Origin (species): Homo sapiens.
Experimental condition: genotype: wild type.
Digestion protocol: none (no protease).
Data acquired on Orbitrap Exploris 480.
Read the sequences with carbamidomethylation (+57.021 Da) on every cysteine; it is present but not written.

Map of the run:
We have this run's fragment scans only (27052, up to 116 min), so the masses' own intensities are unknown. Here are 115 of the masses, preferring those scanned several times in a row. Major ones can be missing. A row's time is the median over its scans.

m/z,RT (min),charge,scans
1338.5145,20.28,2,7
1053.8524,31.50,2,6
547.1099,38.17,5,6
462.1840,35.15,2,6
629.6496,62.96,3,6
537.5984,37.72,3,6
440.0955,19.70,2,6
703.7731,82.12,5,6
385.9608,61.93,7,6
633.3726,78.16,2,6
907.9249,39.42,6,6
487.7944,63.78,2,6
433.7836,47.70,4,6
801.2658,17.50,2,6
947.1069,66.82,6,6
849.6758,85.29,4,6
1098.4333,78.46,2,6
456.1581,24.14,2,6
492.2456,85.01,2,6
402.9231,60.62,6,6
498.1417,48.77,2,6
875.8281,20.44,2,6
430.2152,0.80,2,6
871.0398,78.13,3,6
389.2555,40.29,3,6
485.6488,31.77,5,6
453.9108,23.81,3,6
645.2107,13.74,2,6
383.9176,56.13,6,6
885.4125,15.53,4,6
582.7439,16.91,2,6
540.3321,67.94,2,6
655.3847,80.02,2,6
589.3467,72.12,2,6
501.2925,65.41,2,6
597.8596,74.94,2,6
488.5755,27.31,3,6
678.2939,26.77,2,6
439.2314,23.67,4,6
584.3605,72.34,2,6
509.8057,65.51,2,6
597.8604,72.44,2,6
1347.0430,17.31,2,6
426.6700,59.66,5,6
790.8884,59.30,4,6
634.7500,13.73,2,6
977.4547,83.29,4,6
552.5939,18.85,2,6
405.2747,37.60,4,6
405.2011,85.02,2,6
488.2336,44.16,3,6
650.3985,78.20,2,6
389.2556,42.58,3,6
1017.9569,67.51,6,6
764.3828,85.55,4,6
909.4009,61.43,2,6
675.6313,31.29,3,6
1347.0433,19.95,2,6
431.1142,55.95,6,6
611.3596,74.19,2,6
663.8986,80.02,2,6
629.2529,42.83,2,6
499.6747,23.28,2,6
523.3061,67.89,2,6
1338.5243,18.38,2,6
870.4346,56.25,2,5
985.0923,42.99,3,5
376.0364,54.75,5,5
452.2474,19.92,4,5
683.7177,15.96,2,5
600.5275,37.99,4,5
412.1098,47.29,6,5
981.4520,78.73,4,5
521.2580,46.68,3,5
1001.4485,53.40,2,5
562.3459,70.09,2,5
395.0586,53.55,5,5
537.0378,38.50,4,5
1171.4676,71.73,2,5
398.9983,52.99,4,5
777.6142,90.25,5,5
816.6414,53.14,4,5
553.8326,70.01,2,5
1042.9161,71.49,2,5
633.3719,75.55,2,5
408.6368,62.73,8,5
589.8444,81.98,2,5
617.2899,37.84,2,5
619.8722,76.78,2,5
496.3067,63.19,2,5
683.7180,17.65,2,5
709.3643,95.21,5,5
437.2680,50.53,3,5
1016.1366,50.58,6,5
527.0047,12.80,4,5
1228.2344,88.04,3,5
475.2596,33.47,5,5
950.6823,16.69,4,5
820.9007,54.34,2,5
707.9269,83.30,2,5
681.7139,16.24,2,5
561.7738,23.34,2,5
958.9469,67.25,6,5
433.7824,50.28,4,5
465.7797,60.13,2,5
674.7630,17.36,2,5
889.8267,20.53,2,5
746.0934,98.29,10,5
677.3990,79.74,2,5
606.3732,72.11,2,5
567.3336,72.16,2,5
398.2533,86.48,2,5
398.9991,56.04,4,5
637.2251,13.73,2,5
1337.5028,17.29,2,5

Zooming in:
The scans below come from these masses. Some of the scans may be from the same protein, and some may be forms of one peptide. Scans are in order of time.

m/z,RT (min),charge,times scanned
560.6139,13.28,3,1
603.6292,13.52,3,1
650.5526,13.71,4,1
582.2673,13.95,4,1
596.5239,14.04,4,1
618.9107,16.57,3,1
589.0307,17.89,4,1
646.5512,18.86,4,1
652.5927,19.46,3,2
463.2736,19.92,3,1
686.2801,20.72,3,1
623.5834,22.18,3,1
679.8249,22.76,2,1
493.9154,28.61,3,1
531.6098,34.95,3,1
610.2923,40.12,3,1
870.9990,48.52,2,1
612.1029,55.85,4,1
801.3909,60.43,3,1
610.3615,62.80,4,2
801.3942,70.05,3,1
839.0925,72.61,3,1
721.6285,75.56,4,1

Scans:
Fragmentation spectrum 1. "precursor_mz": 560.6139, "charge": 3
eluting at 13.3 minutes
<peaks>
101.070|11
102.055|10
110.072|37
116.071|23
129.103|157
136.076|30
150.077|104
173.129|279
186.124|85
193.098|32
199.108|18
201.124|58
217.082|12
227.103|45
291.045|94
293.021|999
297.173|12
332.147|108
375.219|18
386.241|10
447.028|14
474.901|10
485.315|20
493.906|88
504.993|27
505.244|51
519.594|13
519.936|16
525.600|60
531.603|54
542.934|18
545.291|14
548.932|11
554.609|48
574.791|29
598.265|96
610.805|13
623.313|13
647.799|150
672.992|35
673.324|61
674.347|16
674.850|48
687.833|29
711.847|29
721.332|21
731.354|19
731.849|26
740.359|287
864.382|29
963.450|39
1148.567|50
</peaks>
Potential peptides: {"SLGKVGTRCCTKPES": "firm"}
From: Albumin (ALB, P02769, Bos taurus), a common contaminant
Explained peaks:
m/z 102.055: E immonium
m/z 173.129: a2
m/z 201.124: b2
m/z 217.082: y2-18
m/z 332.147: y3
m/z 386.241: b4
m/z 474.901: y12^3+
m/z 485.315: b5
m/z 493.906: y13^3+
m/z 531.603: y14^3+
m/z 554.609: precursor-18^3+
m/z 598.265: y10^2+
m/z 610.805: b11^2+
m/z 647.799: y11^2+
m/z 674.850: b12^2+
m/z 711.847: y12^2+
m/z 731.354: y13-18^2+
m/z 731.849: y13-17^2+
m/z 740.359: y13^2+

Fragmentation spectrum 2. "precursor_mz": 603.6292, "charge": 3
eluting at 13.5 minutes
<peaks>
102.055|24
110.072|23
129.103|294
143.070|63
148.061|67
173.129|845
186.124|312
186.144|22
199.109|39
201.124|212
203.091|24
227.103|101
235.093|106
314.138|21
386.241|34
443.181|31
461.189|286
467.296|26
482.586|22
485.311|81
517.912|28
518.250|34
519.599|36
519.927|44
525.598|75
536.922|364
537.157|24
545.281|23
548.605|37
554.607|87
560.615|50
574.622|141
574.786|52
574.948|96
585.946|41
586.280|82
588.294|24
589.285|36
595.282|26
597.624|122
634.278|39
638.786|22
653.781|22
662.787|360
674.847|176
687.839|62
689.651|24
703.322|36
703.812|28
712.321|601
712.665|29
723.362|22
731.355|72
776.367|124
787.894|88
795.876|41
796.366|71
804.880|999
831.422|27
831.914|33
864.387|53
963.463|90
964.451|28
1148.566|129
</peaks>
Against scan 1, the neutral mass is about 129.05 Da heavier. Shared peaks include that scan's b2, b4, b5 and b12^2+. Shifted by that mass, divided by the ion's charge: that scan's y3 to 461.189 (y4 here), y10^2+ to 662.787 (y11^2+ here), y11^2+ to 712.321 (y12^2+ here), y12^2+ to 776.367 (y13^2+ here), y12^3+ to 517.912 (y13^3+ here).
Potential peptides: {"SLGKVGTRCCTKPESE": "firm"}
From: Albumin (ALB, P02769, Bos taurus), a common contaminant
Explained peaks:
m/z 102.055: E immonium
m/z 148.061: y1
m/z 173.129: a2
m/z 186.124: internal GK
m/z 199.109: internal PE-28
m/z 201.124: b2
m/z 227.103: internal PE
m/z 235.093: y2
m/z 314.138: internal PES
m/z 386.241: b4
m/z 443.181: y4-18
m/z 461.189: y4
m/z 467.296: b5-18
m/z 485.311: b5
m/z 517.912: y13^3+
m/z 518.250: y13^3+ M+1
m/z 536.922: y14^3+
m/z 589.285: y5
m/z 597.624: precursor-18^3+
m/z 634.278: y10^2+
m/z 653.781: y11-18^2+
m/z 662.787: y11^2+
m/z 674.847: b12^2+
m/z 703.322: y12-18^2+
m/z 703.812: y12-17^2+
m/z 712.321: y12^2+
m/z 776.367: y13^2+
m/z 787.894: b14^2+
m/z 795.876: y14-18^2+
m/z 796.366: y14-17^2+
m/z 804.880: y14^2+

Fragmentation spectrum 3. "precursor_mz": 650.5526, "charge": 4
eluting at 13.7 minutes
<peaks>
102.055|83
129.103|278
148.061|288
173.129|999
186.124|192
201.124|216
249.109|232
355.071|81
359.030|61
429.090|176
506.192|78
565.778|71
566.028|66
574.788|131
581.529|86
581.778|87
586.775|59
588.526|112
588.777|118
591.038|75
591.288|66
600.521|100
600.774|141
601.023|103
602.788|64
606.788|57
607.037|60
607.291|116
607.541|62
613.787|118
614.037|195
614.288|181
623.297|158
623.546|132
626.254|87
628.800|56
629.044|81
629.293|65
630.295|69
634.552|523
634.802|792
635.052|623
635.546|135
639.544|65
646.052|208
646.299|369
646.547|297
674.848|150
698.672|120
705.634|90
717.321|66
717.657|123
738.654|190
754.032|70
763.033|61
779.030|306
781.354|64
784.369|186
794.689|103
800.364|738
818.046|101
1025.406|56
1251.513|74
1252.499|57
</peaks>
Against scan 2, the neutral mass is about 790.32 Da heavier. Shared peaks include that scan's b2, b12^2+ and y1. Moved by the same mass, divided by the ion's charge: scan 2's y2 to 1025.406 (y8 here), y4 to 1251.513 (y10 here), y13^3+ to 781.354 (y19^3+ here), y14^3+ to 800.364 (y20^3+ here).
Potential peptides: {"SLGKVGTRCCTKPESERM[+15.9949]PCTE": "good"}
From: Albumin (ALB, P02769, Bos taurus), a common contaminant
Explained peaks:
m/z 102.055: E immonium
m/z 148.061: y1
m/z 173.129: a2
m/z 201.124: b2
m/z 249.109: y2
m/z 506.192: y4
m/z 600.521: y20^4+
m/z 600.774: y20^4+ M+1
m/z 601.023: y20^4+ M+2
m/z 626.254: y10^2+
m/z 634.552: precursor-64^4+
m/z 634.802: precursor-64^4+ M+1
m/z 635.052: precursor-64^4+ M+2
m/z 646.052: precursor-18^4+
m/z 646.299: precursor-17^4+
m/z 646.547: precursor-17^4+ M+1
m/z 674.848: b12^2+
m/z 698.672: b18^3+
m/z 705.634: y17^3+
m/z 738.654: y18^3+
m/z 781.354: y19^3+
m/z 784.369: b20^3+
m/z 800.364: y20^3+
m/z 818.046: b21^3+
m/z 1025.406: y8
m/z 1251.513: y10

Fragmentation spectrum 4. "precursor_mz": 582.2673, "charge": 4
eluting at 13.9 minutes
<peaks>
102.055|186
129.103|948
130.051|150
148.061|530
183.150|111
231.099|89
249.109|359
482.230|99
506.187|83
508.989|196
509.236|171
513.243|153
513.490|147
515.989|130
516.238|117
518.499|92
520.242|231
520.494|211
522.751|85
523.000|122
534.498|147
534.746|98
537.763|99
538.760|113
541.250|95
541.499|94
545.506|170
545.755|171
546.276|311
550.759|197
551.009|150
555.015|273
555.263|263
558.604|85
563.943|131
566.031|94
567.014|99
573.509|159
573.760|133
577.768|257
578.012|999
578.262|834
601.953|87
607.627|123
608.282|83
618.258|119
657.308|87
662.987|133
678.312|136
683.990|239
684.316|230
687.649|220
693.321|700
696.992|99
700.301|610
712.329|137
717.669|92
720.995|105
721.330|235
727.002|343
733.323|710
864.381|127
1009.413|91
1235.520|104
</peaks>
Relative to scan 3, the neutral mass is about 273.14 Da lighter. The peaks in common include that scan's y1 and y2. Shifted by that mass, divided by the ion's charge: that scan's b18^3+ to 607.627 (b15^3+ here), b20^3+ to 693.321 (b17^3+ here), b21^3+ to 727.002 (b18^3+ here).
Potential peptides: {"KVGTRCCTKPESERMPCTE": "firm"}
From: Albumin (ALB, P02769, Bos taurus), a common contaminant
Explained peaks:
m/z 102.055: E immonium
m/z 130.051: y1-18
m/z 148.061: y1
m/z 231.099: y2-18
m/z 249.109: y2
m/z 482.230: b8^2+
m/z 537.763: b9-17^2+
m/z 546.276: b9^2+
m/z 563.943: b14^3+
m/z 577.768: precursor-18^4+
m/z 578.012: precursor-17^4+
m/z 578.262: precursor-17^4+ M+1
m/z 607.627: b15^3+
m/z 618.258: y10^2+
m/z 693.321: b17^3+
m/z 700.301: y17^3+
m/z 727.002: b18^3+
m/z 733.323: y18^3+
m/z 1009.413: y8

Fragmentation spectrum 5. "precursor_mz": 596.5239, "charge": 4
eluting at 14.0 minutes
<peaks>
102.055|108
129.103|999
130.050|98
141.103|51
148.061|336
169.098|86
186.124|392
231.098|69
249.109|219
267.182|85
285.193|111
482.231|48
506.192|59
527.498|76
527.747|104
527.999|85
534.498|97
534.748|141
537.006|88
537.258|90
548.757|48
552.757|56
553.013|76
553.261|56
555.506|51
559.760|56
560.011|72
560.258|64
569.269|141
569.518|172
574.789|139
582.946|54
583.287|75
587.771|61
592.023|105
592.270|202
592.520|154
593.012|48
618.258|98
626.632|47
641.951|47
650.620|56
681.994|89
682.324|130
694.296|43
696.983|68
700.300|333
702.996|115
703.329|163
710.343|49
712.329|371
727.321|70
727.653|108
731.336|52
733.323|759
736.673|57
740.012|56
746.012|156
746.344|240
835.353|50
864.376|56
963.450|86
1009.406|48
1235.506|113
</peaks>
Relative to scan 4, this peptide measures about 57.03 Da heavier. The peaks in common include that scan's y1, y2, y8, y10^2+, y17^3+ and y18^3+. Shifted by that mass, divided by the ion's charge: that scan's b9^2+ to 574.789 (b10^2+ here), b14^3+ to 582.946 (b15^3+ here), b15^3+ to 626.632 (b16^3+ here), b17^3+ to 712.329 (b18^3+ here), b18^3+ to 746.012 (b19^3+ here).
Potential peptides: {"GKVGTRCCTKPESERMPCTE": "good"}
From: Albumin (ALB, P02769, Bos taurus), a common contaminant
Explained peaks:
m/z 102.055: E immonium
m/z 130.050: y1-18
m/z 148.061: y1
m/z 169.098: b2-17
m/z 186.124: b2
m/z 231.098: y2-18
m/z 249.109: y2
m/z 267.182: b3-18
m/z 285.193: b3
m/z 506.192: y4
m/z 574.789: b10^2+
m/z 582.946: b15^3+
m/z 592.023: precursor-18^4+
m/z 592.270: precursor-17^4+
m/z 592.520: precursor-17^4+ M+1
m/z 618.258: y10^2+
m/z 626.632: b16^3+
m/z 700.300: y17^3+
m/z 712.329: b18^3+
m/z 733.323: y18^3+
m/z 746.012: b19^3+
m/z 746.344: b19^3+ M+1
m/z 1009.406: y8
m/z 1235.506: y10

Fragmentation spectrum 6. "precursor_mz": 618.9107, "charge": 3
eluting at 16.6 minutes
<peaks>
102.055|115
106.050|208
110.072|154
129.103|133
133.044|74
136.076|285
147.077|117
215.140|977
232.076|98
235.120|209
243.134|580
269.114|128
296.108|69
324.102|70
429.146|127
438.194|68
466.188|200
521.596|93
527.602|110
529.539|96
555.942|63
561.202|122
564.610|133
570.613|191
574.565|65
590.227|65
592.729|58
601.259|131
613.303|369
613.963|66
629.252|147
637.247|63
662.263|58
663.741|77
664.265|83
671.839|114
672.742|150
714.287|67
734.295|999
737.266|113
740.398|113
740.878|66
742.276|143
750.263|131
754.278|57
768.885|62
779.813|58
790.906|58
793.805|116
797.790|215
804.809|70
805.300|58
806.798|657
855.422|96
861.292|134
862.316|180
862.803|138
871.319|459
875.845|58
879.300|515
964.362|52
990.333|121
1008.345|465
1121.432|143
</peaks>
Potential peptides: {"LEECCAKDDPHACYS": "firm"}
From: Albumin (ALB, P02769, Bos taurus), a common contaminant
Explained peaks:
m/z 102.055: E immonium
m/z 106.050: y1
m/z 110.072: H immonium
m/z 133.044: C(cam) immonium
m/z 136.076: Y immonium
m/z 215.140: a2
m/z 232.076: internal CA
m/z 235.120: internal PH
m/z 243.134: b2
m/z 269.114: y2
m/z 296.108: internal CY-28
m/z 324.102: internal CY
m/z 429.146: y3
m/z 466.188: internal PHAC
m/z 629.252: internal PHACY
m/z 637.247: y5
m/z 662.263: y11^2+
m/z 734.295: y6
m/z 742.276: y12^2+
m/z 793.805: b13^2+
m/z 797.790: y13-18^2+
m/z 806.798: y13^2+
m/z 862.316: y14-18^2+
m/z 862.803: y14-17^2+
m/z 871.319: y14^2+
m/z 1121.432: b9

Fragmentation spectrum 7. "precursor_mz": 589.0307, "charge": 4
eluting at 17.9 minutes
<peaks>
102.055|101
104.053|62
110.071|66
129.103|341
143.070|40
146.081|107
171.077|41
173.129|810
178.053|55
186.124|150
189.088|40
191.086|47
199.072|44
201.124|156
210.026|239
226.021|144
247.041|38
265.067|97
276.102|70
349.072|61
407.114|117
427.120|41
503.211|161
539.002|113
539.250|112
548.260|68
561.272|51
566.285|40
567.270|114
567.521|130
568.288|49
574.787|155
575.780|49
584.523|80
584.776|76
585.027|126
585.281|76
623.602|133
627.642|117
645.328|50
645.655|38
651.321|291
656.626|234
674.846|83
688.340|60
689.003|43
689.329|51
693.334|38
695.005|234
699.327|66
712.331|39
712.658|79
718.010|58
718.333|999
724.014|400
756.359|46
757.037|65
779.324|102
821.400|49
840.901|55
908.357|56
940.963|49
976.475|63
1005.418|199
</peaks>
Relative to scan 2, this peptide measures about 544.23 Da heavier. Recurring here: scan 2's b2 and b12^2+. Moved by the same mass, divided by the ion's charge: scan 2's y2 to 779.324 (y6 here), y4 to 1005.418 (y8 here), y13^3+ to 699.327 (y17^3+ here), y14^3+ to 718.333 (y18^3+ here).
Potential peptides: {"SLGKVGTRCCTKPESERMPC": "good"}
From: Albumin (ALB, P02769, Bos taurus), a common contaminant
Explained peaks:
m/z 102.055: E immonium
m/z 104.053: M immonium
m/z 173.129: a2
m/z 186.124: internal GK
m/z 201.124: b2
m/z 276.102: y2
m/z 503.211: y8^2+
m/z 539.002: y18^4+
m/z 539.250: y18^4+ M+1
m/z 567.270: y19^4+
m/z 567.521: y19^4+ M+1
m/z 584.523: precursor-18^4+
m/z 584.776: precursor-17^4+
m/z 585.027: precursor-17^4+ M+1
m/z 585.281: precursor-17^4+ M+2
m/z 623.602: y15^3+
m/z 656.626: y16^3+
m/z 674.846: b12^2+
m/z 693.334: b18^3+
m/z 699.327: y17^3+
m/z 718.333: y18^3+
m/z 779.324: y6
m/z 908.357: y7
m/z 1005.418: y8

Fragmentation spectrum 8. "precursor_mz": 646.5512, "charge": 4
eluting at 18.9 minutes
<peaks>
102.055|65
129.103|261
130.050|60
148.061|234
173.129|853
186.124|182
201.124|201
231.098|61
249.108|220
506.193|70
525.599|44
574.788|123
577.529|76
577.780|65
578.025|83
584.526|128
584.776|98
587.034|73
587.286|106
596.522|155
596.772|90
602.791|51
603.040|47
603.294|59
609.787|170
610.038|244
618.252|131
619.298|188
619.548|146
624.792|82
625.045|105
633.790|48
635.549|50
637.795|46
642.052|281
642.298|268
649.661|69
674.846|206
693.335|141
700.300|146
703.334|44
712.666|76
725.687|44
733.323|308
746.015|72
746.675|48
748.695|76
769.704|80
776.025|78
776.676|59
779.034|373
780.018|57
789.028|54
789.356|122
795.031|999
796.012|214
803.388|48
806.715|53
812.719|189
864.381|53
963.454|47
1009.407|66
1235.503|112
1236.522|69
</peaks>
Against scan 3, the neutral mass is about 16.01 Da lighter. Shared peaks include scan 3's b2, b12^2+, y1, y2 and y4. Shifted by that mass, divided by the ion's charge: scan 3's b18^3+ to 693.335, b20^3+ to 779.034, b21^3+ to 812.719, y8 to 1009.407, y10 to 1235.503.
Potential peptides: {"SLGKVGTRCCTKPESERMPCTE": "firm"}
From: Albumin (ALB, P02769, Bos taurus), a common contaminant
Explained peaks:
m/z 102.055: E immonium
m/z 130.050: y1-18
m/z 148.061: y1
m/z 173.129: a2
m/z 186.124: internal GK
m/z 201.124: b2
m/z 231.098: y2-18
m/z 249.108: y2
m/z 506.193: y4
m/z 525.599: b14^3+
m/z 596.522: y20^4+
m/z 596.772: y20^4+ M+1
m/z 618.252: y10^2+
m/z 624.792: y21^4+
m/z 625.045: y21^4+ M+1
m/z 642.052: precursor-18^4+
m/z 642.298: precursor-17^4+
m/z 649.661: b17^3+
m/z 674.846: b12^2+
m/z 693.335: b18^3+
m/z 700.300: y17^3+
m/z 725.687: b19^3+
m/z 733.323: y18^3+
m/z 776.025: y19^3+
m/z 779.034: b20^3+
m/z 795.031: y20^3+
m/z 812.719: b21^3+
m/z 1009.407: y8
m/z 1235.503: y10

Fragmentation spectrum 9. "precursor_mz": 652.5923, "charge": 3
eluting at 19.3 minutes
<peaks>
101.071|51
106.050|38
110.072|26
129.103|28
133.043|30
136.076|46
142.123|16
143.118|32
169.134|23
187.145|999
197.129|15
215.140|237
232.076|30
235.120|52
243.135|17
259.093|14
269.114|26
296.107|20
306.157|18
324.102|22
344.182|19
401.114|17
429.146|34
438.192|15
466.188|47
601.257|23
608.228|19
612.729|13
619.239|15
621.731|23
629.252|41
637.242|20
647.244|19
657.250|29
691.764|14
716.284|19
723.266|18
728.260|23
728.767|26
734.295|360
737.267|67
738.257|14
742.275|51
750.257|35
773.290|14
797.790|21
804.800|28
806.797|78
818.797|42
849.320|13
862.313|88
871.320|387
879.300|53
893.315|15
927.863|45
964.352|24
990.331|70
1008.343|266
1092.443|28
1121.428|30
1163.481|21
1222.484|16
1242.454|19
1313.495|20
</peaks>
Compared with scan 6, the neutral mass is about 101.04 Da heavier. Recurring here: scan 6's y1, y2, y3, y5, y6, y12^2+, y13^2+ and y14^2+. Moved by the same mass: scan 6's b2 to 344.182 (b3 here), b9 to 1222.484 (b10 here).
Potential peptides: {"TLEECCAKDDPHACYS": "firm"}
From: Albumin (ALB, P02769, Bos taurus), a common contaminant
Explained peaks:
m/z 106.050: y1
m/z 110.072: H immonium
m/z 133.043: C(cam) immonium
m/z 136.076: Y immonium
m/z 187.145: a2
m/z 197.129: b2-18
m/z 215.140: b2
m/z 232.076: internal CA
m/z 235.120: internal PH
m/z 243.135: internal LE
m/z 259.093: internal EE
m/z 269.114: y2
m/z 296.107: internal CY-28
m/z 306.157: internal PHA
m/z 324.102: internal CY
m/z 344.182: b3
m/z 429.146: y3
m/z 466.188: internal PHAC
m/z 629.252: internal PHACY
m/z 637.242: y5
m/z 716.284: y6-18
m/z 734.295: y6
m/z 742.275: y12^2+
m/z 797.790: y13-18^2+
m/z 806.797: y13^2+
m/z 849.320: y7
m/z 862.313: y14-18^2+
m/z 871.320: y14^2+
m/z 927.863: y15^2+
m/z 964.352: y8
m/z 1092.443: y9
m/z 1163.481: y10
m/z 1222.484: b10

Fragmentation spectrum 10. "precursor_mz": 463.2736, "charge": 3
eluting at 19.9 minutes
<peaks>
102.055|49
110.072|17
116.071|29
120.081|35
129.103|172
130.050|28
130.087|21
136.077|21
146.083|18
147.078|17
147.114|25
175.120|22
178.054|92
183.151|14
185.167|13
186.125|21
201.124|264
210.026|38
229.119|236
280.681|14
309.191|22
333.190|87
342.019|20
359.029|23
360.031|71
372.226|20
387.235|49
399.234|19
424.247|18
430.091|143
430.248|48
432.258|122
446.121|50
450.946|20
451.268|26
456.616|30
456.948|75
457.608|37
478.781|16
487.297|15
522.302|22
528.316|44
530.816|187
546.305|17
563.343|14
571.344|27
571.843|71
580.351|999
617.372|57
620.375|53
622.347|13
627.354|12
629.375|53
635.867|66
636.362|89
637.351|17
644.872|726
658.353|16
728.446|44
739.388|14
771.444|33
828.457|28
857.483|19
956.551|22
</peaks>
Potential peptides: {"VEVSRSLGKVGTR": "firm"}
From: Albumin (ALB, P02769, Bos taurus), a common contaminant
Explained peaks:
m/z 102.055: E immonium
m/z 175.120: y1
m/z 186.125: internal GK
m/z 201.124: a2
m/z 229.119: b2
m/z 280.681: y5^2+
m/z 309.191: y6^2+
m/z 333.190: y3
m/z 387.235: y11^3+
m/z 430.248: y12^3+
m/z 432.258: y4
m/z 478.781: b9^2+
m/z 487.297: y9^2+
m/z 522.302: y10-17^2+
m/z 528.316: b10^2+
m/z 530.816: y10^2+
m/z 571.344: y11-18^2+
m/z 571.843: y11-17^2+
m/z 580.351: y11^2+
m/z 617.372: y6
m/z 635.867: y12-18^2+
m/z 636.362: y12-17^2+
m/z 644.872: y12^2+
m/z 658.353: b6
m/z 771.444: b7
m/z 828.457: b8
m/z 956.551: b9

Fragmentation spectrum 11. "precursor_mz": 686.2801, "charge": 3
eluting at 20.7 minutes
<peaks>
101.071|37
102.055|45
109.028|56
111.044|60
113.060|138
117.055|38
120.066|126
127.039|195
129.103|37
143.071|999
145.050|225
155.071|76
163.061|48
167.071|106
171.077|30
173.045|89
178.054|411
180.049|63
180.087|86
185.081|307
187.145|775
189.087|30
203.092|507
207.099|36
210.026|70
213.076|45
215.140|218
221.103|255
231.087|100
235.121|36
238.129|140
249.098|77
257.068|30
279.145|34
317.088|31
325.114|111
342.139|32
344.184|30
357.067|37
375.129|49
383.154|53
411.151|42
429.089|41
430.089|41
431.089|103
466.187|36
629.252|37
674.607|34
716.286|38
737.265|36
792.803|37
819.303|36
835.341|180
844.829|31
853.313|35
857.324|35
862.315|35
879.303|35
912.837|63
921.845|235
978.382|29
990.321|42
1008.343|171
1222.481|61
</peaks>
Relative to scan 9, the neutral mass is about 101.06 Da heavier. The peaks in common include that scan's b2, b3 and b10. Moved by the same mass, divided by the ion's charge: scan 9's y6 to 835.341 (y7 here), y12^2+ to 792.803 (y13^2+ here), y13^2+ to 857.324 (y14^2+ here), y14^2+ to 921.845 (y15^2+ here), y15^2+ to 978.382 (y16^2+ here).
Potential peptides: {"TLEECCAKDDPHACYST": "good"}
From: Albumin (ALB, P02769, Bos taurus), a common contaminant
Explained peaks:
m/z 102.055: y1-18
m/z 120.066: y1
m/z 187.145: a2
m/z 189.087: y2-18
m/z 207.099: y2
m/z 215.140: b2
m/z 344.184: b3
m/z 466.187: internal PHAC
m/z 629.252: internal PHACY
m/z 716.286: internal PHACYS
m/z 792.803: y13^2+
m/z 835.341: y7
m/z 857.324: y14^2+
m/z 912.837: y15-18^2+
m/z 921.845: y15^2+
m/z 978.382: y16^2+
m/z 1222.481: b10

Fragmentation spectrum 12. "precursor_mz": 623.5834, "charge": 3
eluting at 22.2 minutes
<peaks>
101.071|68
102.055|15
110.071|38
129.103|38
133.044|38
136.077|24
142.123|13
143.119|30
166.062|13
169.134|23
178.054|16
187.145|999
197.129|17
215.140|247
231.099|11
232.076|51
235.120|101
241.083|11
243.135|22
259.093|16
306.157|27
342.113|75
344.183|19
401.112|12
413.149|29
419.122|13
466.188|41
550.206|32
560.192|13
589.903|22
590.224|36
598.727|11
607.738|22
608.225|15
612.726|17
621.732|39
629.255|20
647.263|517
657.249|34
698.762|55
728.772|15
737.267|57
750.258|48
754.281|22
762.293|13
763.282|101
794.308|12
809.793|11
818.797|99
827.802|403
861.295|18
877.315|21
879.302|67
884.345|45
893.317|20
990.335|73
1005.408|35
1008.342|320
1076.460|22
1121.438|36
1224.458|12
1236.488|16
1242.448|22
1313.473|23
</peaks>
Against scan 9, this peptide measures about 87.03 Da lighter. Shared peaks include scan 9's b2 and b3. Shifted by that mass: that scan's y3 to 342.113 (y2 here), y5 to 550.206 (y4 here), y6 to 647.263 (y5 here), y7 to 762.293 (y6 here), y8 to 877.315 (y7 here).
Potential peptides: {"TLEECCAKDDPHACY": "firm"}
From: Albumin (ALB, P02769, Bos taurus), a common contaminant
Explained peaks:
m/z 102.055: E immonium
m/z 110.071: H immonium
m/z 133.044: C(cam) immonium
m/z 136.077: Y immonium
m/z 187.145: a2
m/z 197.129: b2-18
m/z 215.140: b2
m/z 231.099: internal EE-28
m/z 232.076: internal CA
m/z 235.120: internal PH
m/z 241.083: internal EE-18
m/z 243.135: internal LE
m/z 259.093: internal EE
m/z 306.157: internal PHA
m/z 342.113: y2
m/z 344.183: b3
m/z 401.112: internal EEC-18
m/z 413.149: y3
m/z 419.122: internal EEC
m/z 466.188: internal PHAC
m/z 550.206: y4
m/z 589.903: y14^3+
m/z 647.263: y5
m/z 698.762: y11^2+
m/z 754.281: y12-18^2+
m/z 762.293: y6
m/z 763.282: y12^2+
m/z 818.797: y13-18^2+
m/z 827.802: y13^2+
m/z 877.315: y7
m/z 884.345: y14^2+
m/z 1005.408: y8
m/z 1076.460: y9
m/z 1236.488: y10

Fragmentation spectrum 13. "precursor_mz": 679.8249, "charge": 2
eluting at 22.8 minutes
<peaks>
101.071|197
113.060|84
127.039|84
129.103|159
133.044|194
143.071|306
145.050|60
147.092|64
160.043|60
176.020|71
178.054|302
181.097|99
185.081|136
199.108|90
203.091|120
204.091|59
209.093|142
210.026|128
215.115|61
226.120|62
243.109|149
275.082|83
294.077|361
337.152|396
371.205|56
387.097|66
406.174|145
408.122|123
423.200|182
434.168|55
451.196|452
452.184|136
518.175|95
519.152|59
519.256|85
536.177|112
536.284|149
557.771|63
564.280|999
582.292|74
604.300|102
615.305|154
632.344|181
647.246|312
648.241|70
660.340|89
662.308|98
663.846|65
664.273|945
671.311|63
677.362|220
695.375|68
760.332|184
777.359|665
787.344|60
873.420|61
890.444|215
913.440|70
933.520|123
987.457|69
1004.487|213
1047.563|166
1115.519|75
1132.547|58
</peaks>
Potential peptides: {"EPQNLIKQNCD": "firm"}
From: Albumin (ALB, P02769, Bos taurus), a common contaminant
Explained peaks:
m/z 101.071: Q immonium
m/z 133.044: C(cam) immonium
m/z 199.108: a2
m/z 209.093: b2-18
m/z 215.115: internal QN-28
m/z 226.120: internal PQ
m/z 243.109: internal QN
m/z 275.082: internal NC
m/z 294.077: y2
m/z 337.152: b3-18
m/z 371.205: internal KQN
m/z 408.122: y3
m/z 451.196: b4-18
m/z 452.184: b4-17
m/z 519.152: y4-17
m/z 536.177: y4
m/z 557.771: y9-18^2+
m/z 564.280: b5-18
m/z 582.292: b5
m/z 604.300: b10-18^2+
m/z 615.305: y10^2+
m/z 647.246: y5-17
m/z 664.273: y5
m/z 671.311: precursor-17^2+
m/z 677.362: b6-18
m/z 695.375: b6
m/z 760.332: y6-17
m/z 777.359: y6
m/z 873.420: y7-17
m/z 890.444: y7
m/z 933.520: b8-18
m/z 987.457: y8-17
m/z 1004.487: y8
m/z 1047.563: b9-18
m/z 1115.519: y9-17
m/z 1132.547: y9

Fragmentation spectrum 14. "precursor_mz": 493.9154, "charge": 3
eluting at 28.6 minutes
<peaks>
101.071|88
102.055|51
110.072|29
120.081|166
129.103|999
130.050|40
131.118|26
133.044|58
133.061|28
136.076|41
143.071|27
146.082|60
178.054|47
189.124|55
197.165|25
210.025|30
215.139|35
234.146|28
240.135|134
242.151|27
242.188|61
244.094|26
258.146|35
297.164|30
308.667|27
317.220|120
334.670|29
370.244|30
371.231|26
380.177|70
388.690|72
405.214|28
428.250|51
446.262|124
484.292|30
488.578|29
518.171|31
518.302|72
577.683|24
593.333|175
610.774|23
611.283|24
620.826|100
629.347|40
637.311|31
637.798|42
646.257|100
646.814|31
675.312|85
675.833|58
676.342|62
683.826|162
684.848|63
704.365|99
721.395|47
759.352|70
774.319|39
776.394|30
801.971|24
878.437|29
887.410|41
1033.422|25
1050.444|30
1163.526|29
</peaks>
Potential peptides: {"IKQNCDQFEKLG": "firm"}
From: Albumin (ALB, P02769, Bos taurus), a common contaminant
Explained peaks:
m/z 101.071: Q immonium
m/z 102.055: E immonium
m/z 120.081: F immonium
m/z 133.044: C(cam) immonium
m/z 189.124: y2
m/z 242.188: b2
m/z 297.164: y5^2+
m/z 317.220: y3
m/z 370.244: b3
m/z 371.231: internal EKL
m/z 380.177: b6^2+
m/z 405.214: internal FEK
m/z 428.250: y4-18
m/z 446.262: y4
m/z 484.292: b4
m/z 518.171: internal QNCD
m/z 518.302: internal FEKL
m/z 593.333: y5
m/z 610.774: y10-18^2+
m/z 637.311: b10-18^2+
m/z 637.798: b10-17^2+
m/z 675.312: y11-17^2+
m/z 683.826: y11^2+
m/z 704.365: y6-17
m/z 721.395: y6
m/z 759.352: b6
m/z 887.410: b7
m/z 1163.526: b9

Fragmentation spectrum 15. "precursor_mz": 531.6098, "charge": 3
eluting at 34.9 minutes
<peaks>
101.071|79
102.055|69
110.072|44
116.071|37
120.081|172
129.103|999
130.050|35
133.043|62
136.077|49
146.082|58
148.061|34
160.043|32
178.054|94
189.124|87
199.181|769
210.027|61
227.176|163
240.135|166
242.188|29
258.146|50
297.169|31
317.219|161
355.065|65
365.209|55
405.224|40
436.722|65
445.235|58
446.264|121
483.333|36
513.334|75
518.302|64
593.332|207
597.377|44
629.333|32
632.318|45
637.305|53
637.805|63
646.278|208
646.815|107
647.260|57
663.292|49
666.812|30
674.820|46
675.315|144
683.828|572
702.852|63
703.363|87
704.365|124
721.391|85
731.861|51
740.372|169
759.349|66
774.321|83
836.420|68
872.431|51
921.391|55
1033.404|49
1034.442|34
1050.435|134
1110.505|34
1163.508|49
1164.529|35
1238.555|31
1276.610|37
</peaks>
Compared with scan 14, the neutral mass is about 113.08 Da heavier. Recurring here: scan 14's y2, y3, y4, y5, y5^2+, y6 and y11^2+. Moved by the same mass, divided by the ion's charge: that scan's b3 to 483.333 (b4 here), b4 to 597.377 (b5 here), b6 to 872.431 (b7 here), b6^2+ to 436.722 (b7^2+ here), b9 to 1276.610 (b10 here).
Potential peptides: {"LIKQNCDQFEKLG": "firm"}
From: Albumin (ALB, P02769, Bos taurus), a common contaminant
Explained peaks:
m/z 101.071: Q immonium
m/z 102.055: E immonium
m/z 120.081: F immonium
m/z 133.043: C(cam) immonium
m/z 189.124: y2
m/z 199.181: a2
m/z 227.176: b2
m/z 240.135: internal EK-18
m/z 242.188: internal IK
m/z 258.146: internal EK
m/z 297.169: y5^2+
m/z 317.219: y3
m/z 436.722: b7^2+
m/z 446.264: y4
m/z 483.333: b4
m/z 518.302: internal FEKL
m/z 593.332: y5
m/z 597.377: b5
m/z 674.820: y11-18^2+
m/z 675.315: y11-17^2+
m/z 683.828: y11^2+
m/z 702.852: b11^2+
m/z 704.365: y6-17
m/z 721.391: y6
m/z 731.861: y12-17^2+
m/z 740.372: y12^2+
m/z 836.420: y7
m/z 872.431: b7
m/z 1110.505: y9
m/z 1238.555: y10
m/z 1276.610: b10

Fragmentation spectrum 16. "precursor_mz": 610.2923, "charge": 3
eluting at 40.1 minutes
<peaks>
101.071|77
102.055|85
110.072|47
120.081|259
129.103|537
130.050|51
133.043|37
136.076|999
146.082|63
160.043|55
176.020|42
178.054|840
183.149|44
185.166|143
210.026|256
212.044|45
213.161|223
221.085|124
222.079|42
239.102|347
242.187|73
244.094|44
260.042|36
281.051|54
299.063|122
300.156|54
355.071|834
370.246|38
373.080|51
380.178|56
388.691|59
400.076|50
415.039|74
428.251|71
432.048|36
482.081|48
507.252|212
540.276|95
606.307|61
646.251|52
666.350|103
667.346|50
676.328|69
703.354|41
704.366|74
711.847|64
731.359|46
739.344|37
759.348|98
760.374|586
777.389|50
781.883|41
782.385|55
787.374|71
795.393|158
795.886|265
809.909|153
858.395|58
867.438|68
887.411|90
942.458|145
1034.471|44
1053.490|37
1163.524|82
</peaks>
Compared with scan 14, the neutral mass is about 349.13 Da heavier. Recurring here: that scan's b2, b3, b6, b6^2+, b7 and b9. Moved by the same mass, divided by the ion's charge: scan 14's y3 to 666.350 (y6 here), y4 to 795.393 (y7 here), y5 to 942.458 (y8 here), y11^2+ to 858.395 (y14^2+ here).
Potential peptides: {"IKQNCDQFEKLGEYG": "firm"}
From: Albumin (ALB, P02769, Bos taurus), a common contaminant
Explained peaks:
m/z 101.071: Q immonium
m/z 102.055: E immonium
m/z 120.081: F immonium
m/z 133.043: C(cam) immonium
m/z 136.076: Y immonium
m/z 239.102: y2
m/z 242.187: b2
m/z 300.156: internal LGE
m/z 370.246: b3
m/z 380.178: b6^2+
m/z 428.251: internal EKLG
m/z 666.350: y6
m/z 731.359: b12^2+
m/z 759.348: b6
m/z 777.389: y7-18
m/z 787.374: b13-17^2+
m/z 795.393: y7
m/z 795.886: b13^2+
m/z 858.395: y14^2+
m/z 887.411: b7
m/z 942.458: y8
m/z 1034.471: b8
m/z 1053.490: y9-17
m/z 1163.524: b9

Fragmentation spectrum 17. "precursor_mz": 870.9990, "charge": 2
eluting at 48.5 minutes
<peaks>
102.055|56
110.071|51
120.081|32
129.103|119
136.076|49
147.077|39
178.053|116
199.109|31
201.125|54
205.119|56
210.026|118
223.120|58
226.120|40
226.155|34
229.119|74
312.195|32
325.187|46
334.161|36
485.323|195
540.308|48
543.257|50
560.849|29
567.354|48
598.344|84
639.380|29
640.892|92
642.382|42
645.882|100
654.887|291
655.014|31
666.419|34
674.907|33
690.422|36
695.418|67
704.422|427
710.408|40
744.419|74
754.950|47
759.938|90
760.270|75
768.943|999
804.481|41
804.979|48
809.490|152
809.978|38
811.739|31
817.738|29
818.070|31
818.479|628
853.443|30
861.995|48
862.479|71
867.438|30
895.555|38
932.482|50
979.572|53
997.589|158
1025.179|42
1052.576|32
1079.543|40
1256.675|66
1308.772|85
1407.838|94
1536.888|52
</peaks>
Potential peptides: {"TRKVPQVSTPTLVEVS": "firm"}
From: Albumin (ALB, P02769, Bos taurus), a common contaminant
Explained peaks:
m/z 102.055: E immonium
m/z 199.109: internal TP
m/z 201.125: internal VE-28
m/z 205.119: y2
m/z 226.120: internal PQ
m/z 229.119: internal VE
m/z 312.195: internal PTL
m/z 325.187: internal VPQ
m/z 334.161: y3
m/z 485.323: b4
m/z 540.308: internal PTLVE
m/z 598.344: b11^2+
m/z 645.882: b12-18^2+
m/z 654.887: b12^2+
m/z 695.418: b13-18^2+
m/z 704.422: b13^2+
m/z 744.419: y7
m/z 759.938: b14-18^2+
m/z 768.943: b14^2+
m/z 809.490: b7
m/z 818.479: b15^2+
m/z 861.995: precursor-18^2+
m/z 862.479: precursor-17^2+
m/z 932.482: y9
m/z 979.572: b9-18
m/z 997.589: b9
m/z 1256.675: y12
m/z 1308.772: b12
m/z 1407.838: b13
m/z 1536.888: b14

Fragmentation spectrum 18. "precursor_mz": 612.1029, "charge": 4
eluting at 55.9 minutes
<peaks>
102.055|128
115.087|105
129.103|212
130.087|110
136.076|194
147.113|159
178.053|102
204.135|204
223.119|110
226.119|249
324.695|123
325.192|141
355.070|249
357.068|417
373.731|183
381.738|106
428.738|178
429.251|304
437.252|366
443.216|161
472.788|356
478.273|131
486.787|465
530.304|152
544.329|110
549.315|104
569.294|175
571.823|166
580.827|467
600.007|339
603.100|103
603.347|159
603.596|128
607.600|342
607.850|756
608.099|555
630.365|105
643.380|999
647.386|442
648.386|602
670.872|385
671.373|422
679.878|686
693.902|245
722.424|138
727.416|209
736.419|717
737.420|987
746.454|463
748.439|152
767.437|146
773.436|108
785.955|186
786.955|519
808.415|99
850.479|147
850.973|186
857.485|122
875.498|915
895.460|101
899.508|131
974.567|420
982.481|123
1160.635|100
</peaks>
Potential peptides: {"YTRKVPQVSTPTLVEVSRSLGK": "firm"}
From: Albumin (ALB, P02769, Bos taurus), a common contaminant
Explained peaks:
m/z 102.055: E immonium
m/z 129.103: y1-18
m/z 130.087: y1-17
m/z 136.076: Y immonium
m/z 147.113: y1
m/z 204.135: y2
m/z 226.119: internal PQ
m/z 324.695: b5^2+
m/z 373.731: y7^2+
m/z 428.738: b7-17^2+
m/z 429.251: y12^3+
m/z 437.252: b7^2+
m/z 478.273: b8-17^2+
m/z 486.787: b8^2+
m/z 530.304: b9^2+
m/z 544.329: y10^2+
m/z 549.315: b4
m/z 571.823: b10-18^2+
m/z 580.827: b10^2+
m/z 600.007: y17^3+
m/z 607.600: precursor-18^4+
m/z 607.850: precursor-17^4+
m/z 608.099: precursor-17^4+ M+1
m/z 643.380: y12^2+
m/z 647.386: y6
m/z 648.386: b5
m/z 670.872: b12-18^2+
m/z 671.373: b12-18^2+ M+1
m/z 679.878: b12^2+
m/z 693.902: y13^2+
m/z 736.419: b13^2+
m/z 737.420: y14^2+
m/z 746.454: y7
m/z 785.955: b14^2+
m/z 786.955: y15^2+
m/z 850.479: b15^2+
m/z 850.973: b15^2+ M+1
m/z 857.485: y8-18
m/z 875.498: y8
m/z 899.508: y17^2+
m/z 974.567: y9

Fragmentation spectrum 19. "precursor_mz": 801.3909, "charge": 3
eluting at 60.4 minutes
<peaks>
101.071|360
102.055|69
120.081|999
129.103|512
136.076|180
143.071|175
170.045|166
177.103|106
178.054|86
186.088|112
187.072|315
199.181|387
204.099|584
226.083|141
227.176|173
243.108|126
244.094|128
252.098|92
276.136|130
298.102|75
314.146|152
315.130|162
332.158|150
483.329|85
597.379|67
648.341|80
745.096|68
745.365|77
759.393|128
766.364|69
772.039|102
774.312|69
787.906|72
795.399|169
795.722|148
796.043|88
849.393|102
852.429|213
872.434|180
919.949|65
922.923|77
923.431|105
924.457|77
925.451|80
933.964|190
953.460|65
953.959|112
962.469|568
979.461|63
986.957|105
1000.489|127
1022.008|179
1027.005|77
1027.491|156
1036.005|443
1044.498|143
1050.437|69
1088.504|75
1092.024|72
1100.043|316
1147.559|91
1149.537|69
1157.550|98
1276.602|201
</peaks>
Against scan 15, this peptide measures about 809.34 Da heavier. Shared peaks include scan 15's b2, b4, b5, b7 and b10. Moved by the same mass, divided by the ion's charge: that scan's y11^2+ to 1088.504 (y18^2+ here).
Potential peptides: {"LIKQNCDQFEKLGEYGFQNA": "firm"}
From: Albumin (ALB, P02769, Bos taurus), a common contaminant
Explained peaks:
m/z 101.071: Q immonium
m/z 102.055: E immonium
m/z 120.081: F immonium
m/z 136.076: Y immonium
m/z 186.088: y2-18
m/z 187.072: y2-17
m/z 199.181: a2
m/z 204.099: y2
m/z 227.176: b2
m/z 243.108: internal QN
m/z 244.094: internal DQ
m/z 276.136: internal QF
m/z 314.146: y3-18
m/z 315.130: y3-17
m/z 332.158: y3
m/z 483.329: b4
m/z 597.379: b5
m/z 759.393: b12^2+
m/z 787.906: b13^2+
m/z 795.722: precursor-17^3+
m/z 852.429: b14^2+
m/z 872.434: b7
m/z 925.451: b15-17^2+
m/z 933.964: b15^2+
m/z 953.460: b16-18^2+
m/z 953.959: b16-17^2+
m/z 962.469: b16^2+
m/z 1000.489: b8
m/z 1027.005: b17-18^2+
m/z 1027.491: b17-17^2+
m/z 1036.005: b17^2+
m/z 1088.504: y18^2+
m/z 1100.043: b18^2+
m/z 1147.559: b9
m/z 1276.602: b10

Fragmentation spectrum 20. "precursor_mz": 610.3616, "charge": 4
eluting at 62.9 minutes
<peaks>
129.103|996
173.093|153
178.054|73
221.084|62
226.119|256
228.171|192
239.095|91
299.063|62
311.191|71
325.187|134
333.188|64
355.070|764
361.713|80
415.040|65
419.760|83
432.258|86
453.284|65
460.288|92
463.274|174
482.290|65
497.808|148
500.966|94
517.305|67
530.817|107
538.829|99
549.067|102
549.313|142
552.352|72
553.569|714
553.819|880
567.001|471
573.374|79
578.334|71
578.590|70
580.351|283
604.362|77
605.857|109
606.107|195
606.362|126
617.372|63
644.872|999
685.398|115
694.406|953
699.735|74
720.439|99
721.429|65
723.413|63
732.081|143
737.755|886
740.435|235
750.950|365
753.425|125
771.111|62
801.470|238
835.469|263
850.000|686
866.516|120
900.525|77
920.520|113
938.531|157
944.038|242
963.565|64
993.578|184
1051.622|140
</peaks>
Against scan 10, this peptide measures about 1050.62 Da heavier. The peaks in common include scan 10's y3, y4, y6, y10^2+, y11^2+ and y12^2+.
Potential peptides: {"KVPQVSTPTLVEVSRSLGKVGTR": "firm"}
From: Albumin (ALB, P02769, Bos taurus), a common contaminant
Explained peaks:
m/z 226.119: internal PQ
m/z 228.171: b2
m/z 311.191: b6-18^2+
m/z 325.187: internal VPQ
m/z 333.188: y3
m/z 361.713: b7-18^2+
m/z 432.258: y4
m/z 453.284: b4
m/z 463.274: y13^3+
m/z 500.966: y14^3+
m/z 517.305: b10-18^2+
m/z 530.817: y10^2+
m/z 552.352: b5
m/z 553.569: y21^4+
m/z 553.819: y21^4+ M+1
m/z 567.001: y16^3+
m/z 578.334: y22^4+
m/z 578.590: y22^4+ M+1
m/z 580.351: y11^2+
m/z 605.857: precursor-18^4+
m/z 606.107: precursor-17^4+
m/z 606.362: precursor-17^4+ M+1
m/z 617.372: y6
m/z 644.872: y12^2+
m/z 685.398: y13-18^2+
m/z 694.406: y13^2+
m/z 723.413: b7-17
m/z 737.755: y21^3+
m/z 740.435: b7
m/z 750.950: y14^2+
m/z 801.470: y15^2+
m/z 850.000: y16^2+
m/z 900.525: y17^2+
m/z 920.520: b9-18
m/z 938.531: b9
m/z 944.038: y18^2+
m/z 993.578: y19^2+
m/z 1051.622: b10

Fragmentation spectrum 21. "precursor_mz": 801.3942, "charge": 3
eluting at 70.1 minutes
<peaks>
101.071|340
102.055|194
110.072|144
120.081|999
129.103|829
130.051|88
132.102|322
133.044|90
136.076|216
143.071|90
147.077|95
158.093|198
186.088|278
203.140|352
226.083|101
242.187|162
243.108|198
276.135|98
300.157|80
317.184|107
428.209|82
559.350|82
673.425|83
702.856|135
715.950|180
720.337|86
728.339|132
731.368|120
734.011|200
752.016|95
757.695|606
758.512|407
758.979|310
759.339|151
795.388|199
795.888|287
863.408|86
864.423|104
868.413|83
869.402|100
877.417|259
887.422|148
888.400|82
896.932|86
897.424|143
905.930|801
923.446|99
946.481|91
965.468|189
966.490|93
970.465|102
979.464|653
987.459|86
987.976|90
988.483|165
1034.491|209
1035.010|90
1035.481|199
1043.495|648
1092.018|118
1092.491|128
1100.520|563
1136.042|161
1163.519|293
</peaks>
Compared with scan 16, the neutral mass is about 573.31 Da heavier. The peaks in common include scan 16's b2, b6, b7, b8, b9, b12^2+ and b13^2+.
Potential peptides: {"IKQNCDQFEKLGEYGFQNAL": "good"}
From: Albumin (ALB, P02769, Bos taurus), a common contaminant
Explained peaks:
m/z 101.071: Q immonium
m/z 102.055: E immonium
m/z 120.081: F immonium
m/z 132.102: y1
m/z 133.044: C(cam) immonium
m/z 136.076: Y immonium
m/z 158.093: internal NA-28
m/z 186.088: internal NA
m/z 203.140: y2
m/z 242.187: b2
m/z 243.108: internal QN
m/z 276.135: internal QF
m/z 300.157: y3-17
m/z 317.184: y3
m/z 702.856: b11^2+
m/z 731.368: b12^2+
m/z 759.339: b6
m/z 795.388: precursor-18^3+
m/z 795.888: b13^2+
m/z 868.413: b14-18^2+
m/z 869.402: b7-18
m/z 877.417: b14^2+
m/z 887.422: b7
m/z 896.932: b15-18^2+
m/z 897.424: b15-17^2+
m/z 905.930: b15^2+
m/z 970.465: b16-18^2+
m/z 979.464: b16^2+
m/z 1034.491: b8
m/z 1043.495: b17^2+
m/z 1092.018: b18-17^2+
m/z 1100.520: b18^2+
m/z 1136.042: b19^2+
m/z 1163.519: b9

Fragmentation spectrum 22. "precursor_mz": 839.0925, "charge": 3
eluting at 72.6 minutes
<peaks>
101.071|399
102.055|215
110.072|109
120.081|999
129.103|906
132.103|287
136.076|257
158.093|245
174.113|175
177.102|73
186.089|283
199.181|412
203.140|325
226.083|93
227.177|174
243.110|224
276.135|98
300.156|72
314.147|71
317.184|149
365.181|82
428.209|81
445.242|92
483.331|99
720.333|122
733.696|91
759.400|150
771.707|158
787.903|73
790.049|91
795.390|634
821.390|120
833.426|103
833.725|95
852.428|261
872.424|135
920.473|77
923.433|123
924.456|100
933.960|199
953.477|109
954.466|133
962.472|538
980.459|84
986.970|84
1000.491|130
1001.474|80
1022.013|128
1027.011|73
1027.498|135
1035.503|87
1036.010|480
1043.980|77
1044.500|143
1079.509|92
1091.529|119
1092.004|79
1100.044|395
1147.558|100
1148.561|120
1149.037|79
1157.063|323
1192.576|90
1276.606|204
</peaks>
Relative to scan 21, the neutral mass is about 113.09 Da heavier. Recurring here: that scan's y1, y2 and y3. Moved by the same mass, divided by the ion's charge: scan 21's b9 to 1276.606 (b10 here), b11^2+ to 759.400 (b12^2+ here), b12^2+ to 787.903 (b13^2+ here), b13^2+ to 852.428 (b14^2+ here), b14^2+ to 933.960 (b15^2+ here).
Potential peptides: {"LIKQNCDQFEKLGEYGFQNAL": "good"}
From: Albumin (ALB, P02769, Bos taurus), a common contaminant
Explained peaks:
m/z 101.071: Q immonium
m/z 102.055: E immonium
m/z 120.081: F immonium
m/z 132.103: y1
m/z 136.076: Y immonium
m/z 158.093: internal NA-28
m/z 186.089: internal NA
m/z 199.181: a2
m/z 203.140: y2
m/z 227.177: b2
m/z 243.110: internal QN
m/z 276.135: internal QF
m/z 300.156: y3-17
m/z 314.147: internal QNA
m/z 317.184: y3
m/z 445.242: y4
m/z 483.331: b4
m/z 759.400: b12^2+
m/z 787.903: b13^2+
m/z 852.428: b14^2+
m/z 923.433: y8-18
m/z 933.960: b15^2+
m/z 962.472: b16^2+
m/z 980.459: y9-18
m/z 1000.491: b8
m/z 1027.498: b17-17^2+
m/z 1036.010: b17^2+
m/z 1091.529: b18-17^2+
m/z 1100.044: b18^2+
m/z 1147.558: b9
m/z 1148.561: b9 M+1
m/z 1157.063: b19^2+
m/z 1192.576: b20^2+
m/z 1276.606: b10

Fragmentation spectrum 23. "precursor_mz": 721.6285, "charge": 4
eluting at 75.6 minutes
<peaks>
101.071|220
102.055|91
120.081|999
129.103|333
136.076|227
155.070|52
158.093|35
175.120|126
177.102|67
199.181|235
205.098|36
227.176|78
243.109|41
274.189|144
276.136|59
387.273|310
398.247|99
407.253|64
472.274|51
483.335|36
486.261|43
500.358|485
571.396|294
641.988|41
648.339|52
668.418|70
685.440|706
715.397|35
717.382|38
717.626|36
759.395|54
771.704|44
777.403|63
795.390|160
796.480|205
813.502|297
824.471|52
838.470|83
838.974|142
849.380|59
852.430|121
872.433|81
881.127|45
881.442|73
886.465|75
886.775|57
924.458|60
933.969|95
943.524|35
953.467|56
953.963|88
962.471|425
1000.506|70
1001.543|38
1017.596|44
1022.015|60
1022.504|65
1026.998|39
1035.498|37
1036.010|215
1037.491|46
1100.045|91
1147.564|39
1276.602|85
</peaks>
Against scan 22, this peptide measures about 368.23 Da heavier. The peaks in common include scan 22's b9, b10, b12^2+, b14^2+, b15^2+, b16^2+, b17^2+ and b18^2+.
Potential peptides: {"LIKQNCDQFEKLGEYGFQNALIVR": "firm"}
From: Albumin (ALB, P02769, Bos taurus), a common contaminant
Explained peaks:
m/z 101.071: Q immonium
m/z 102.055: E immonium
m/z 120.081: F immonium
m/z 136.076: Y immonium
m/z 158.093: y1-17
m/z 175.120: y1
m/z 177.102: internal GF-28
m/z 199.181: a2
m/z 205.098: internal GF
m/z 227.176: b2
m/z 243.109: internal QN
m/z 274.189: y2
m/z 276.136: internal QF
m/z 387.273: y3
m/z 407.253: y7^2+
m/z 472.274: y8-17^2+
m/z 483.335: b4
m/z 500.358: y4
m/z 571.396: y5
m/z 641.988: b16^3+
m/z 668.418: y6-17
m/z 685.440: y6
m/z 717.382: precursor-17^4+
m/z 759.395: b12^2+
m/z 771.704: b19^3+
m/z 795.390: b20^3+
m/z 796.480: y7-17
m/z 813.502: y7
m/z 852.430: b14^2+
m/z 872.433: b7
m/z 933.969: b15^2+
m/z 953.467: b16-18^2+
m/z 953.963: b16-17^2+
m/z 962.471: b16^2+
m/z 1000.506: b8
m/z 1017.596: y9
m/z 1026.998: b17-18^2+
m/z 1036.010: b17^2+
m/z 1100.045: b18^2+
m/z 1147.564: b9
m/z 1276.602: b10

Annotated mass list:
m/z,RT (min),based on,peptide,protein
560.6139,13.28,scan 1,SLGKVGTRCCTKPES,"ALB of Bos taurus, a contaminant"
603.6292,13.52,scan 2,SLGKVGTRCCTKPESE,"ALB of Bos taurus, a contaminant"
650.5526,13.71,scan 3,SLGKVGTRCCTKPESERM[+15.9949]PCTE,"ALB of Bos taurus, a contaminant"
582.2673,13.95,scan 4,KVGTRCCTKPESERMPCTE,"ALB of Bos taurus, a contaminant"
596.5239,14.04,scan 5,GKVGTRCCTKPESERMPCTE,"ALB of Bos taurus, a contaminant"
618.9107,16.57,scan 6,LEECCAKDDPHACYS,"ALB of Bos taurus, a contaminant"
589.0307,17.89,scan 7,SLGKVGTRCCTKPESERMPC,"ALB of Bos taurus, a contaminant"
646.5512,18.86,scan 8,SLGKVGTRCCTKPESERMPCTE,"ALB of Bos taurus, a contaminant"
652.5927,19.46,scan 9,TLEECCAKDDPHACYS,"ALB of Bos taurus, a contaminant"
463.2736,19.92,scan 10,VEVSRSLGKVGTR,"ALB of Bos taurus, a contaminant"
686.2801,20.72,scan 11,TLEECCAKDDPHACYST,"ALB of Bos taurus, a contaminant"
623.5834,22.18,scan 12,TLEECCAKDDPHACY,"ALB of Bos taurus, a contaminant"
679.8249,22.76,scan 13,EPQNLIKQNCD,"ALB of Bos taurus, a contaminant"
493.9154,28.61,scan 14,IKQNCDQFEKLG,"ALB of Bos taurus, a contaminant"
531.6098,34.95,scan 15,LIKQNCDQFEKLG,"ALB of Bos taurus, a contaminant"
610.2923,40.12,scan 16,IKQNCDQFEKLGEYG,"ALB of Bos taurus, a contaminant"
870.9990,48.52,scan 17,TRKVPQVSTPTLVEVS,"ALB of Bos taurus, a contaminant"
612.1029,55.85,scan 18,YTRKVPQVSTPTLVEVSRSLGK,"ALB of Bos taurus, a contaminant"
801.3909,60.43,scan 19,LIKQNCDQFEKLGEYGFQNA,"ALB of Bos taurus, a contaminant"
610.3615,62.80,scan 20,KVPQVSTPTLVEVSRSLGKVGTR,"ALB of Bos taurus, a contaminant"
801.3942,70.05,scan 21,IKQNCDQFEKLGEYGFQNAL,"ALB of Bos taurus, a contaminant"
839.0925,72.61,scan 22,LIKQNCDQFEKLGEYGFQNAL,"ALB of Bos taurus, a contaminant"
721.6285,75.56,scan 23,LIKQNCDQFEKLGEYGFQNALIVR,"ALB of Bos taurus, a contaminant"

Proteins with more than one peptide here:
- Scans 1, 2, 3, 4, 5, 6, 7, 8, 9, 10, 11, 12, 13, 14, 15, 16, 17, 18, 19, 20, 21, 22 and 23: 22 peptides of Albumin (ALB, P02769, Bos taurus), a common contaminant. These scans cover residues 379-395 and 406-473 of its 607 residues.